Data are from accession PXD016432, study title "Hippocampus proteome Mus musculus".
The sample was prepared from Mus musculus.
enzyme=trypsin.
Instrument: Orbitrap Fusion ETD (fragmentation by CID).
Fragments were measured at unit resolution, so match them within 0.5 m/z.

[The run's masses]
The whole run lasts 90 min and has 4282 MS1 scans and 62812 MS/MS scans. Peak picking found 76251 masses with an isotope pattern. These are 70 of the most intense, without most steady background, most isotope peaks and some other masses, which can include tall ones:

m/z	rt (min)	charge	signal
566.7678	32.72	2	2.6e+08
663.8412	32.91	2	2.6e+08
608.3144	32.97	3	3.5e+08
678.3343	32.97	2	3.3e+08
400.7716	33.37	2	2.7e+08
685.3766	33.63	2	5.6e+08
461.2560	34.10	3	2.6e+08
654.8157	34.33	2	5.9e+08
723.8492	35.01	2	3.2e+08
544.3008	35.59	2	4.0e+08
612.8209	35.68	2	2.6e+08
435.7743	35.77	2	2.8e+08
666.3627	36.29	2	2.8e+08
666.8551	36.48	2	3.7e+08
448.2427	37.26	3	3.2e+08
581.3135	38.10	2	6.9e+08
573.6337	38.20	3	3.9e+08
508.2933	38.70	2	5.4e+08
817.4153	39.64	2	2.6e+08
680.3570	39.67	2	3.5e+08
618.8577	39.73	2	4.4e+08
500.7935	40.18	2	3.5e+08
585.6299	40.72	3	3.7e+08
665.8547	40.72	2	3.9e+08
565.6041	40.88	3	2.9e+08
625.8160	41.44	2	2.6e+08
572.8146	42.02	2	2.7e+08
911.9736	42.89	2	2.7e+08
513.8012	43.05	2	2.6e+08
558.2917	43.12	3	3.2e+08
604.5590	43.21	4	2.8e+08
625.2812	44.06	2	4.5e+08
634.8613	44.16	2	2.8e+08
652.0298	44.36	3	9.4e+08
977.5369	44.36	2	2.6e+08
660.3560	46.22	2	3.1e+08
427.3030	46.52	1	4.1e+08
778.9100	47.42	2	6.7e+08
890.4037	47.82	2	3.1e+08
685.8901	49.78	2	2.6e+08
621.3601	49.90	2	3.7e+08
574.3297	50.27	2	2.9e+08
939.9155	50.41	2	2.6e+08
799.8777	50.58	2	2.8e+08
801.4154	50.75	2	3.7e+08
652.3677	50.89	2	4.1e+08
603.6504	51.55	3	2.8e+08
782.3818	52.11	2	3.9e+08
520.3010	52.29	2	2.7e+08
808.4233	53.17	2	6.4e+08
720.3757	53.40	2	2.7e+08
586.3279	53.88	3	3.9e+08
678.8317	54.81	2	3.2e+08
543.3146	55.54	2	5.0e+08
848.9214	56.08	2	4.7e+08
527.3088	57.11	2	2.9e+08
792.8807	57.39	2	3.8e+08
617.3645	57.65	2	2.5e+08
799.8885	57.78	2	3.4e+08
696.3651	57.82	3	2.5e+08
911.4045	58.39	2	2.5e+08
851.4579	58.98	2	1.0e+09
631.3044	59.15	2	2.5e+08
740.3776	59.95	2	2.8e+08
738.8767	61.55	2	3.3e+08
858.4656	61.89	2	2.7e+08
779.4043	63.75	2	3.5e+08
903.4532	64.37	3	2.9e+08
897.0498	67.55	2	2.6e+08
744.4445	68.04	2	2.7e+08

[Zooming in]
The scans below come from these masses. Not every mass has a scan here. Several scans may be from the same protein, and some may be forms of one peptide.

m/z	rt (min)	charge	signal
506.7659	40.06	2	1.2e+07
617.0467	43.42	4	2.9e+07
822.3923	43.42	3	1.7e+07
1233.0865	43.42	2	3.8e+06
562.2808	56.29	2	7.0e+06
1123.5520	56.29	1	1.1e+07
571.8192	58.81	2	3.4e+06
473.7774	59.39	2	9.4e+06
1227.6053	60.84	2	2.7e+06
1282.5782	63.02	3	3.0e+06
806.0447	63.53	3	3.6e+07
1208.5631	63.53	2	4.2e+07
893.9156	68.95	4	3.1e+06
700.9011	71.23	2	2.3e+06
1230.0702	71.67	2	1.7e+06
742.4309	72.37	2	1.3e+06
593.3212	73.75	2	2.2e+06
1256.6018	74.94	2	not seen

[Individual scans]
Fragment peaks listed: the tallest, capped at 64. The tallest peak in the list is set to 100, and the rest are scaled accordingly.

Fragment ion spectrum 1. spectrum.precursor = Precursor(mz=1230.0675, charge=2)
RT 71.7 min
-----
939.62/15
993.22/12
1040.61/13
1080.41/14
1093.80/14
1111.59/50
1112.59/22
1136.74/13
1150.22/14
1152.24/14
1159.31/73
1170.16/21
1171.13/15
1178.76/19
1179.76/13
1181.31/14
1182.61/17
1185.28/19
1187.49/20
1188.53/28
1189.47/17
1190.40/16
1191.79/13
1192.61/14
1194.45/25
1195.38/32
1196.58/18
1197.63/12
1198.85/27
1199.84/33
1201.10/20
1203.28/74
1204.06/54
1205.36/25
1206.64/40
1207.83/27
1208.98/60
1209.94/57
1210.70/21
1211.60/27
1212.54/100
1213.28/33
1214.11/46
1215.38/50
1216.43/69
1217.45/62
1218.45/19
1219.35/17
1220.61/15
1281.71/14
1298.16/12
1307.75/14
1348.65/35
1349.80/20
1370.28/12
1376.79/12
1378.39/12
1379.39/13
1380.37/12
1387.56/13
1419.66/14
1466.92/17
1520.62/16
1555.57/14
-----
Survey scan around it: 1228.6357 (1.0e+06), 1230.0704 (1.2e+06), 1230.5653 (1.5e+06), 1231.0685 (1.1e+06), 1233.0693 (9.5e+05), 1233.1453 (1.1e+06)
Marked peaks: 939.62 y8, 1040.61 y9 +T, 1111.59 y10 +A, 1281.71 y12 +AV, 1159.31 y22^2, 1348.65 b13, 1419.66 b14 +A, 1520.62 b15 +T, 1112.59 y10 M+1, 1349.80 b13 M+1
Peptide: (+43.01)-VSC(+57.02)LGVTDDGMAVATGSWDSFLK (prob. 35%)
Protein: Guanine nucleotide-binding protein G(I)/G(S)/G(T) subunit beta-1 (Gnb1, P62874) (or a close relative), if the peptide is right

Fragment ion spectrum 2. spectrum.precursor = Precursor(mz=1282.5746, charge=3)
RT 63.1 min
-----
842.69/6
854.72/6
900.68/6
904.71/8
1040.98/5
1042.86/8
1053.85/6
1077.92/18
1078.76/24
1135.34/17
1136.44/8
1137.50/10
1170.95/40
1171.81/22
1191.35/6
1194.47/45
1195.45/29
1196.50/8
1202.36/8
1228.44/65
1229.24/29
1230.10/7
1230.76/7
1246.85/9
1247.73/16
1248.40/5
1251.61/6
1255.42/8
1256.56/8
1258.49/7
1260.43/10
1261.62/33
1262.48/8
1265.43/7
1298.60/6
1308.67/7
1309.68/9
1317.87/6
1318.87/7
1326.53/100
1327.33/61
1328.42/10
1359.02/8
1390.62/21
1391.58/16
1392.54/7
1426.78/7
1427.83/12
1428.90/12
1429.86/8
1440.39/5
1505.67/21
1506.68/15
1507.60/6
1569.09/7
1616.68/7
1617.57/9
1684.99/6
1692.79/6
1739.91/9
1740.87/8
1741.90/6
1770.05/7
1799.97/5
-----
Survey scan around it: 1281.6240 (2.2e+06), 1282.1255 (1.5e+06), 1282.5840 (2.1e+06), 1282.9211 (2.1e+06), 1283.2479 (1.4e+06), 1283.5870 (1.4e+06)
Marked peaks: 1194.47 y11, 1390.62 y13 +PV, 1505.67 y14 +D, 854.72 b15^2, 1077.92 b18^2 +TC(+57.02)W, 1170.95 b20^2 +DA, 1228.44 b21^2 +D, 1326.53 b23^2 +PV, 1799.97 b31^2, 1195.45 y11 M+1, 1391.58 y13 M+1, 1506.68 y14 M+1
Peptide: VPPPVFYN(+0.98)KPPEIDITC(+57.02)WDADPVPEEEEGFEGGD (prob. 60%)
Protein: Drebrin (Dbn1, Q9QXS6), if the peptide is right

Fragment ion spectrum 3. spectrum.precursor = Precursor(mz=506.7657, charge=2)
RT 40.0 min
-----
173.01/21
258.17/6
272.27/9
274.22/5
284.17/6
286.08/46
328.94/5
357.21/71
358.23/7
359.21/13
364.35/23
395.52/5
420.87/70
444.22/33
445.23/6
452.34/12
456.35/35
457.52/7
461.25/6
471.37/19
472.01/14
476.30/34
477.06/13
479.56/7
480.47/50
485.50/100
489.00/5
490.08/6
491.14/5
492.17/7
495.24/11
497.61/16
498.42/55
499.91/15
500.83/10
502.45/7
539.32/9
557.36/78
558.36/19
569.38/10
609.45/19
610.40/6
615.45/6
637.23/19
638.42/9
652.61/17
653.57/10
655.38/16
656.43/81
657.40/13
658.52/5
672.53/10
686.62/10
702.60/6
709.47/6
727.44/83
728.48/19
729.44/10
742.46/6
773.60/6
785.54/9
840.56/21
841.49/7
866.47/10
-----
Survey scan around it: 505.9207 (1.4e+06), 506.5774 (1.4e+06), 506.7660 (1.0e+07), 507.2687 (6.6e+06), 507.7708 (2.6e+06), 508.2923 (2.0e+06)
Marked peaks: 284.17 y2 +HK, 444.22 y3 +C(+57.02), 557.36 y4 +L, 656.43 y5 +V, 328.94 y5^2, 727.44 y6 +A, 364.35 y6^2, 840.56 y7 +I, 420.87 y7^2, 173.01 b1 +(+43.01)-E, 286.08 b2 +I, 357.21 b3 +A, 456.35 b4 +V, 569.38 b5 +L, 866.47 b7 +C(+57.02)H, 539.32 y4-H2O, 709.47 y6-H2O, 258.17 a2, 358.23 b3 M+1, 445.23 y3 M+1, 457.52 b4 M+1, 558.36 y4 M+1, 657.40 y5 M+1, 728.48 y6 M+1, 841.49 y7 M+1
Peptide: (+43.01)-EIAVLC(+57.02)HK (prob. 90%)
Protein: Amphiphysin (Amph, Q7TQF7)

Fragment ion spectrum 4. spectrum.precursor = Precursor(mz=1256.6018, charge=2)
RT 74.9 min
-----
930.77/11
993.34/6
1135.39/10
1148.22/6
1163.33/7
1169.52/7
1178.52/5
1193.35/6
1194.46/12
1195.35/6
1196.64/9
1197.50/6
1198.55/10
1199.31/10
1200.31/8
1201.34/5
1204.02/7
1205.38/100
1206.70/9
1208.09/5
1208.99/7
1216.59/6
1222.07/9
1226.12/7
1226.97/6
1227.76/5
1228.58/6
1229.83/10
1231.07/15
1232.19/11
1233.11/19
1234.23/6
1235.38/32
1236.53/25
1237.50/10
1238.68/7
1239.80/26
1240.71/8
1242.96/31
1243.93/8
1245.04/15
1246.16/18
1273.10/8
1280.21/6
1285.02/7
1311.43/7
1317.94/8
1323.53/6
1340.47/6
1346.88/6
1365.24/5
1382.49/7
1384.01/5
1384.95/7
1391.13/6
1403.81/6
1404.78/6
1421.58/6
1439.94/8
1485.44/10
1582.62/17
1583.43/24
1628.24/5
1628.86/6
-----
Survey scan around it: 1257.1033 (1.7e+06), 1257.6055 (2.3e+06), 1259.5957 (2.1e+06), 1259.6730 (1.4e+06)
Marked peaks: no ion series assigned
Peptide: unassigned

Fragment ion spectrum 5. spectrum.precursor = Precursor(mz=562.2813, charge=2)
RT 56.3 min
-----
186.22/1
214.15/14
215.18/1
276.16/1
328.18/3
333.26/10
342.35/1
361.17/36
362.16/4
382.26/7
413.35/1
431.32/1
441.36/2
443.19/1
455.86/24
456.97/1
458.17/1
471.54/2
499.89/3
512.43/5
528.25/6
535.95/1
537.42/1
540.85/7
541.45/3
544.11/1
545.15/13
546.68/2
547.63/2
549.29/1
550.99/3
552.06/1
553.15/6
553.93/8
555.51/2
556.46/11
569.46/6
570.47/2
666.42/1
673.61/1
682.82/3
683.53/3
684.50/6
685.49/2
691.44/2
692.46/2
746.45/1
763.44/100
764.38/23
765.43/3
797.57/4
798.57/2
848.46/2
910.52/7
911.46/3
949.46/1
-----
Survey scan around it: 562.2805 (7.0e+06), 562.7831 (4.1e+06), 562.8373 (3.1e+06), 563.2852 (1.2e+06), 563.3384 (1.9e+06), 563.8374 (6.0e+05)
Marked peaks: 763.44 y6, 382.26 y6^2, 910.52 y7 +F, 455.86 y7^2, 512.43 y8^2 +L, 214.15 b2 +(+43.01)-GL, 361.17 b3 +F, 569.46 b5-H2O, 683.53 b6-H2O, 684.50 b6-NH3, 333.26 a3, 362.16 b3 M+1, 570.47 b5-H2O M+1, 685.49 b6-NH3 M+1, 764.38 y6 M+1, 911.46 y7 M+1
Peptide: (+43.01)-GLFPENFTR (prob. 85%)
Protein: Amphiphysin (Amph, Q7TQF7)

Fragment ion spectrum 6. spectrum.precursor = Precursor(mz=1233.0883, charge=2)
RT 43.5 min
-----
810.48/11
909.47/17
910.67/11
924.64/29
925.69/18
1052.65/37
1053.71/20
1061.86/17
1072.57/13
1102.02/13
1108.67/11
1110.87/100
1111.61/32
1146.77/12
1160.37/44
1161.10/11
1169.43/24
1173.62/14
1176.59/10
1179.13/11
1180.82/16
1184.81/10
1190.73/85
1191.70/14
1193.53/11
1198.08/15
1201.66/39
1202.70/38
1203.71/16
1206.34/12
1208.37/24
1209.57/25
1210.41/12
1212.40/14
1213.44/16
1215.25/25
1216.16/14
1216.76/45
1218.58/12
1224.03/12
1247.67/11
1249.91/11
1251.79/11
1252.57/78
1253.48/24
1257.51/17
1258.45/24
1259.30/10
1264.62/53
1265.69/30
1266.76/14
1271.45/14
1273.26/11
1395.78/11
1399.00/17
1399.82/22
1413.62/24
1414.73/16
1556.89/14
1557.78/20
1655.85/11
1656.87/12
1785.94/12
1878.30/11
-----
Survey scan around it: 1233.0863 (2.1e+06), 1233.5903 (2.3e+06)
Marked peaks: 1052.65 y8, 1264.62 y10 +PD, 1556.89 y12 +YE, 1655.85 y13 +V, 1176.59 y19^2, 810.48 b7, 909.47 b8 +V, 1072.57 b9 +Y, 1201.66 b10 +E, 1413.62 b12 +PD, 1110.87 b18^2, 1160.37 b19^2 +V, 1247.67 y10-NH3, 1395.78 b12-H2O, 1224.03 prec-H2O^2, 1053.71 y8 M+1, 1265.69 y10 M+1, 1414.73 b12 M+1, 1656.87 y13 M+1
Peptide: LTESLHEVYEPDWYGREDVK (prob. 99%)
Protein: Amphiphysin (Amph, Q7TQF7)

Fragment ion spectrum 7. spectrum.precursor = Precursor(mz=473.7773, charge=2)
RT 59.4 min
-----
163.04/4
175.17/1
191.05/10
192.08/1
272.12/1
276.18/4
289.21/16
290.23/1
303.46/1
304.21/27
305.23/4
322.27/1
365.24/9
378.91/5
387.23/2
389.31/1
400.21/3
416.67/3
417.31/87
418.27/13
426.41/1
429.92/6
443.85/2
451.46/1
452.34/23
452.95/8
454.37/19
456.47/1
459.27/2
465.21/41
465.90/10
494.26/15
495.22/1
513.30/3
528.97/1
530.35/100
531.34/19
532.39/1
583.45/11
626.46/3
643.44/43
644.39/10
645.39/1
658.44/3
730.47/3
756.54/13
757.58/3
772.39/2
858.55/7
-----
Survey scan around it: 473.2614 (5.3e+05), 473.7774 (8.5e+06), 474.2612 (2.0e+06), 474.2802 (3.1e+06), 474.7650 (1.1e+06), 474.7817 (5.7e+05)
Marked peaks: 175.17 y1 +R, 289.21 y2 +N, 530.35 y4 +IQ, 643.44 y5 +L, 756.54 y6 +I, 378.91 y6^2, 191.05 b1 +(+43.01)-F, 304.21 b2 +I, 658.44 b5 +LIQ, 772.39 b6 +N, 400.21 y3-NH3, 626.46 y5-NH3, 163.04 a1, 276.18 a2, 417.31 y3 or b3, 465.21 prec-H2O^2, 531.34 y4 M+1, 644.39 y5 M+1, 757.58 y6 M+1
Peptide: (+43.01)-FILIQNR (prob. 85%)
Protein: AP-2 complex subunit sigma (Ap2s1, P62743)

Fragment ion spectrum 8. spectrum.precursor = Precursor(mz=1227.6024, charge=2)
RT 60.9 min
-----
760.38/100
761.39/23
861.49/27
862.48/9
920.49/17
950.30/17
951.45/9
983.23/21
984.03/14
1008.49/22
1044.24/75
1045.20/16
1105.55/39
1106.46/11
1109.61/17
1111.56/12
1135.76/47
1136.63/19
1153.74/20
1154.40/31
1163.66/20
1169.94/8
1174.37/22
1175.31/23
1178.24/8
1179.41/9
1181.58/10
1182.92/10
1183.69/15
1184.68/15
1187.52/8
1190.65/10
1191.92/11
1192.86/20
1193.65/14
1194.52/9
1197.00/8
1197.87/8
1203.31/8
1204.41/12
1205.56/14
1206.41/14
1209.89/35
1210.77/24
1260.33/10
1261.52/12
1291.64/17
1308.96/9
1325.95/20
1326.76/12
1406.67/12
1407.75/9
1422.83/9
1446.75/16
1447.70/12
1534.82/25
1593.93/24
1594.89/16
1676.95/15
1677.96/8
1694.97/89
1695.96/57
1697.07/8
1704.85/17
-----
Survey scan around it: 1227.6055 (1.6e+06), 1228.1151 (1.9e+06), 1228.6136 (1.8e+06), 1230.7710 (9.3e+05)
Marked peaks: 760.38 y7, 861.49 y8 +T, 1008.49 y9 +F, 1291.64 y12 +PSV, 1406.67 y13 +D, 1534.82 y14 +K, 1704.85 y16 +GI, 1154.40 y21^2, 920.49 b8, 1163.66 b10 +KD, 1446.75 b13 +PSV, 1593.93 b14 +F, 1694.97 b15 +T, 1676.95 b15-H2O, 1135.76 a10, 761.39 y7 M+1, 862.48 y8 M+1, 1407.75 y13 M+1, 1447.70 b13 M+1, 1594.89 b14 M+1, 1695.96 b15 M+1
Peptide: FFDVQLGIKDPSVFTPPSTC(+57.02)QA (prob. 90%)
Protein: Mammalian ependymin-related protein 1 (Epdr1, Q99M71)

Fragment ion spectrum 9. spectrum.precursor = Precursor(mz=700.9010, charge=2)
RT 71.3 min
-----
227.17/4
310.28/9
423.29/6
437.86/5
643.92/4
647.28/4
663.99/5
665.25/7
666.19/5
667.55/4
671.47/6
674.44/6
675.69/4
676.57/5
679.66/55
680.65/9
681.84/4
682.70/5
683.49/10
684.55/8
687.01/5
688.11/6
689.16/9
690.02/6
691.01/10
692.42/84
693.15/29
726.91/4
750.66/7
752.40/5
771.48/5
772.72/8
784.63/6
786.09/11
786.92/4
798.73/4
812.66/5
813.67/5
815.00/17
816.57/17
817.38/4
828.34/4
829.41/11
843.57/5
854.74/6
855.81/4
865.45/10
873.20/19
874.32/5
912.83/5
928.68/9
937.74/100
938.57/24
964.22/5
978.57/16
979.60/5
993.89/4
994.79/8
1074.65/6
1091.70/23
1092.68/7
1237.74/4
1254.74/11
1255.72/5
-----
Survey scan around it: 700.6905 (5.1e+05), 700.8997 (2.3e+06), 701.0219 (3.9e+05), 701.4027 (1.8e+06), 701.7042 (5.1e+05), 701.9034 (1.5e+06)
Marked peaks: 310.28 y2 +YK, 423.29 y3 +L, 812.66 y6 +YIL, 752.40 b5, 865.45 b6 +I, 978.57 b7 +L, 1091.70 b8 +L, 1254.74 b9 +Y, 1074.65 b8-NH3, 1237.74 b9-NH3, 979.60 b7 M+1, 1092.68 b8 M+1, 1255.72 b9 M+1
Peptide: (+43.01)-RLFEYILLYK (prob. 45%)
Protein: Mammalian ependymin-related protein 1 (Epdr1, Q99M71), if the peptide is right

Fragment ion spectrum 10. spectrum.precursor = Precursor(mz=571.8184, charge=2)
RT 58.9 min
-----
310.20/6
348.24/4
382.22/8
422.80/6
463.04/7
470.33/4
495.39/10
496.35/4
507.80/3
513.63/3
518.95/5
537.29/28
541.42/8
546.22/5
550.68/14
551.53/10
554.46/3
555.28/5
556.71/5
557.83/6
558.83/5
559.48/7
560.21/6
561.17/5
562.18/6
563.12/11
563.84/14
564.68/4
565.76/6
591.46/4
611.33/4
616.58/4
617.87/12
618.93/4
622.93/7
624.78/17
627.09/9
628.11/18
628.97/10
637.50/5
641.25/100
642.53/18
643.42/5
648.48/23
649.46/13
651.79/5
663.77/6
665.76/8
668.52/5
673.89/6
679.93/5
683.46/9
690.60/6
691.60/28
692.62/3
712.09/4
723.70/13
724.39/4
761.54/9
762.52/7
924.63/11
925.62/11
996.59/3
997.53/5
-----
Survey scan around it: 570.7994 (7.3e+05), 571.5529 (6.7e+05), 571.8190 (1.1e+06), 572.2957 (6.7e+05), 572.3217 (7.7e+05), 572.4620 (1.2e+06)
Marked peaks: 591.46 y5, 648.48 y6 +G, 761.54 y7 +L, 924.63 y8 +Y, 382.22 b3 +AFY, 495.39 b4 +L, 996.59 b9, 563.12 prec-H2O^2, 496.35 b4 M+1
Peptide: AFYLGSMLIK (prob. 90%)
Protein: Ankyrin repeat and sterile alpha motif domain-containing protein 1B (Anks1b, Q8BIZ1)

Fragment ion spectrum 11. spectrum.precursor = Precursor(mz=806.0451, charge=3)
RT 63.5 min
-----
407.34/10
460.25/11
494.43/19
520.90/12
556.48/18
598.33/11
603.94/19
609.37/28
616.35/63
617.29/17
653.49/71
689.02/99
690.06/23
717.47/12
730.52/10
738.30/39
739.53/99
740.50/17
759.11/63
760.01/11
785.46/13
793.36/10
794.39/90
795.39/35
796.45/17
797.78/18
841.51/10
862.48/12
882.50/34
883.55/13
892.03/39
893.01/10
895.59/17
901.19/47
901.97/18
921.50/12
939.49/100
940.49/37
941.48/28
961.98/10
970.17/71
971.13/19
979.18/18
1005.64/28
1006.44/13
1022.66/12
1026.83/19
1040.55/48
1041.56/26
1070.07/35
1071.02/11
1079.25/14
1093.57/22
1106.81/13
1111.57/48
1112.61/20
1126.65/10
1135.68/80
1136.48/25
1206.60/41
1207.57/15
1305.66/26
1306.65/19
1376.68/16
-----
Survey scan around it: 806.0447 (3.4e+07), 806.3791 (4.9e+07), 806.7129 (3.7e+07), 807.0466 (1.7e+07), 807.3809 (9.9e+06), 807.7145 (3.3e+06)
Marked peaks: 407.34 y3 +FLK, 494.43 y4 +S, 609.37 y5 +D, 882.50 y7 +SW, 939.49 y8 +G, 1040.55 y9 +T, 520.90 y9^2, 1111.57 y10 +A, 556.48 y10^2, 901.19 y17^2, 979.18 y19^2 +GV, 460.25 b4, 616.35 b6 +GV, 717.47 b7 +T, 1206.60 b12, 603.94 b12^2, 1305.66 b13 +V, 653.49 b13^2, 1376.68 b14 +A, 689.02 b14^2, 739.53 b15^2 +T, 961.98 b19^2, 1005.64 b20^2 +S, 1079.25 b21^2 +F, 1135.68 b22^2 +L, 921.50 y8-H2O, 1093.57 y10-H2O, 598.33 b6-H2O, 730.52 b15-H2O^2, 759.11 b16-H2O^2, 895.59 b18-H2O^2, 1070.07 b21-H2O^2, 1126.65 b22-H2O^2, 617.29 b6 M+1, 883.55 y7 M+1, 940.49 y8 M+1, 1041.56 y9 M+1, 1112.61 y10 M+1, 1207.57 b12 M+1, 1306.65 b13 M+1
Peptide: VSC(+57.02)LGVTDDGMAVATGSWDSFLK (prob. 99%)
Protein: Guanine nucleotide-binding protein G(I)/G(S)/G(T) subunit beta-1 (Gnb1, P62874) (or a close relative)

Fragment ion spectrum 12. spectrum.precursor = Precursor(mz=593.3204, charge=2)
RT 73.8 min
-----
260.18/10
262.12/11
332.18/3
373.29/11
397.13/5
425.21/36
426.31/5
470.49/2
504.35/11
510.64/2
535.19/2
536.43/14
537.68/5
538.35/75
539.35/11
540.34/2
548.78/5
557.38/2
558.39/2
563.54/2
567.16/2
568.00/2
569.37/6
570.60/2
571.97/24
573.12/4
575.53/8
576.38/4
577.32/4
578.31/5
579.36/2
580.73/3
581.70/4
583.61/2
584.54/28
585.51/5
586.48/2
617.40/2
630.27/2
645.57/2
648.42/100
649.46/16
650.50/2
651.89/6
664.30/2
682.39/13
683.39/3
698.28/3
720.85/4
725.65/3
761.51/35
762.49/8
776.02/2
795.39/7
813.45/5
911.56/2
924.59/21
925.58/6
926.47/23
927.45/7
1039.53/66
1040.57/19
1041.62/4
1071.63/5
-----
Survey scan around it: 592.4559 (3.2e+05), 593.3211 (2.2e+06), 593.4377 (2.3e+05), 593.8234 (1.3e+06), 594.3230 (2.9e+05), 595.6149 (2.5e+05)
Compared with scan 10, this peptide measures about 43.00 Da heavier. The peaks in common include scan 10's y6, y7 and y8. Shifted by that mass: that scan's b3 to 425.21, b4 to 538.35, b9 to 1039.53.
Marked peaks: 260.18 y2 +IK, 373.29 y3 +L, 504.35 y4 +M, 648.42 y6 +GS, 761.51 y7 +L, 924.59 y8 +Y, 1071.63 y9 +F, 536.43 y9^2, 262.12 b2 +(+43.01)-AF, 425.21 b3 +Y, 538.35 b4 +L, 682.39 b6 +GS, 813.45 b7 +M, 926.47 b8 +L, 1039.53 b9 +I, 577.32 b5-H2O, 664.30 b6-H2O, 795.39 b7-H2O, 397.13 a3, 584.54 prec-H2O^2, 426.31 b3 M+1, 539.35 b4 M+1, 649.46 y6 M+1, 683.39 b6 M+1, 762.49 y7 M+1, 925.58 y8 M+1, 927.45 b8 M+1, 1040.57 b9 M+1
Peptide: (+43.01)-AFYLGSMLIK (prob. 90%)
Protein: Ankyrin repeat and sterile alpha motif domain-containing protein 1B (Anks1b, Q8BIZ1)

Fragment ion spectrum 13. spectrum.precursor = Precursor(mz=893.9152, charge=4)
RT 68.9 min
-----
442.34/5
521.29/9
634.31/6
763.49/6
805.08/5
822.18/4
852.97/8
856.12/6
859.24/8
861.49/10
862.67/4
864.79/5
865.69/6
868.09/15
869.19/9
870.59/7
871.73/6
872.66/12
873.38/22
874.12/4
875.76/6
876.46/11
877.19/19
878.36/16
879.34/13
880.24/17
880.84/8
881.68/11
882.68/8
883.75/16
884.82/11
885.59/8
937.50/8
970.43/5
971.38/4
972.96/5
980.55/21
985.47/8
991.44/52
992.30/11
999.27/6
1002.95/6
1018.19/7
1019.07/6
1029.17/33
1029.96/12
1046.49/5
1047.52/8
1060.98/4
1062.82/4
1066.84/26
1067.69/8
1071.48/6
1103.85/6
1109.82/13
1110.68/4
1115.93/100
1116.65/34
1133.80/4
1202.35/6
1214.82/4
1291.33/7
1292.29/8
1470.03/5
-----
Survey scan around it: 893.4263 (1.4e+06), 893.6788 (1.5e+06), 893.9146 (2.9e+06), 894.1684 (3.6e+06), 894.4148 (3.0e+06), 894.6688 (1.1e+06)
Marked peaks: 521.29 y3 +C(+57.02)WR, 634.31 y4 +I, 763.49 y5 +E, 991.44 y7 +LD, 1029.17 y25^3, 1066.84 y26^3 +I, 1115.93 y27^3 +F, 1291.33 b22^2, 861.49 b22^3 or y6-NH3, 1109.82 y27-H2O^3 or y27-NH3^3, 992.30 y7 M+1
Peptide: VQFILGTEDDDEEHLPHDLFTELDEIC(+57.02)WR via the M+1 peak (prob. 90%)
Protein: Sodium-driven chloride bicarbonate exchanger (Slc4a10, Q5DTL9)

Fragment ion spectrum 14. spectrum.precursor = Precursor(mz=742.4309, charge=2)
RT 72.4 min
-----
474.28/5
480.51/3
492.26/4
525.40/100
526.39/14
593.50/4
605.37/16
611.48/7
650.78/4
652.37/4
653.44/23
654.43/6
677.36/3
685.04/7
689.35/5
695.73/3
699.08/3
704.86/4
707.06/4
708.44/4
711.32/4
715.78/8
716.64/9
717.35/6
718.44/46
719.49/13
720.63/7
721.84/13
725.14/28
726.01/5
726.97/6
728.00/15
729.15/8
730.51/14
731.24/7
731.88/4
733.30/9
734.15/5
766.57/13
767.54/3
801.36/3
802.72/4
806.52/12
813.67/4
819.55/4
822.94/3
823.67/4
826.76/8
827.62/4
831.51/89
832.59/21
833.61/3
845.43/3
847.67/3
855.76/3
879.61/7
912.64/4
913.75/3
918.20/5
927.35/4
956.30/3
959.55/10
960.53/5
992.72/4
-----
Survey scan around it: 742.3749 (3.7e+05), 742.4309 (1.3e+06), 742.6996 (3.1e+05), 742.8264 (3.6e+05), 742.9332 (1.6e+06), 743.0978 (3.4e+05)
Marked peaks: 525.40 y5, 653.44 y6 +Q, 766.57 y7 +L, 879.61 y8 +L, 992.72 y9 +L, 492.26 b4, 605.37 b5 +L, 718.44 b6 +L, 831.51 b7 +L, 959.55 b8 +Q, 474.28 b4-H2O, 733.30 prec-H2O^2, 526.39 y5 M+1, 654.43 y6 M+1, 719.49 b6 M+1, 767.54 y7 M+1, 832.59 b7 M+1, 960.53 b8 M+1
Peptide: (+43.01)-ALTYLLLQPPSPK (prob. 90%)
Protein: WD repeat-containing protein 7 (Wdr7, Q920I9)

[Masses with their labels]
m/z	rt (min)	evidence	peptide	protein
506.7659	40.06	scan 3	(+43.01)-EIAVLC(+57.02)HK	Amph
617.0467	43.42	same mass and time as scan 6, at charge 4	LTESLHEVYEPDWYGREDVK	Amph
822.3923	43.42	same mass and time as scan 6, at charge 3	LTESLHEVYEPDWYGREDVK	Amph
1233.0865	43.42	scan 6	LTESLHEVYEPDWYGREDVK	Amph
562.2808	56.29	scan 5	(+43.01)-GLFPENFTR	Amph
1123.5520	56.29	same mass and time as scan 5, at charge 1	(+43.01)-GLFPENFTR	Amph
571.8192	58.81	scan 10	AFYLGSMLIK	Anks1b
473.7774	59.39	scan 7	(+43.01)-FILIQNR	Ap2s1
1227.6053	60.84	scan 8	FFDVQLGIKDPSVFTPPSTC(+57.02)QA	Epdr1
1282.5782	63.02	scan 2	VPPPVFYN(+0.98)KPPEIDITC(+57.02)WDADPVPEEEEGFEGGD (uncertain)	Dbn1, if the peptide is right
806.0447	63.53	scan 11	VSC(+57.02)LGVTDDGMAVATGSWDSFLK	Gnb1 (or a close relative)
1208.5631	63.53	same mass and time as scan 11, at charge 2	VSC(+57.02)LGVTDDGMAVATGSWDSFLK	Gnb1 (or a close relative)
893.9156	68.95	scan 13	VQFILGTEDDDEEHLPHDLFTELDEIC(+57.02)WR via the M+1 peak	Slc4a10
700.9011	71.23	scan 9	(+43.01)-RLFEYILLYK (only a guess)	Epdr1, if the peptide is right
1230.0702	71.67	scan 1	(+43.01)-VSC(+57.02)LGVTDDGMAVATGSWDSFLK (only a guess)	Gnb1 (or a close relative), if the peptide is right
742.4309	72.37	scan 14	(+43.01)-ALTYLLLQPPSPK	Wdr7
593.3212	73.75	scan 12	(+43.01)-AFYLGSMLIK	Anks1b
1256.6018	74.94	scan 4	unknown	-

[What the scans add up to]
- Scans 3, 5 and 6: 3 peptides of Amphiphysin (Amph, Q7TQF7). These scans cover residues 77-96, 219-226 and 675-683 of its 686 residues.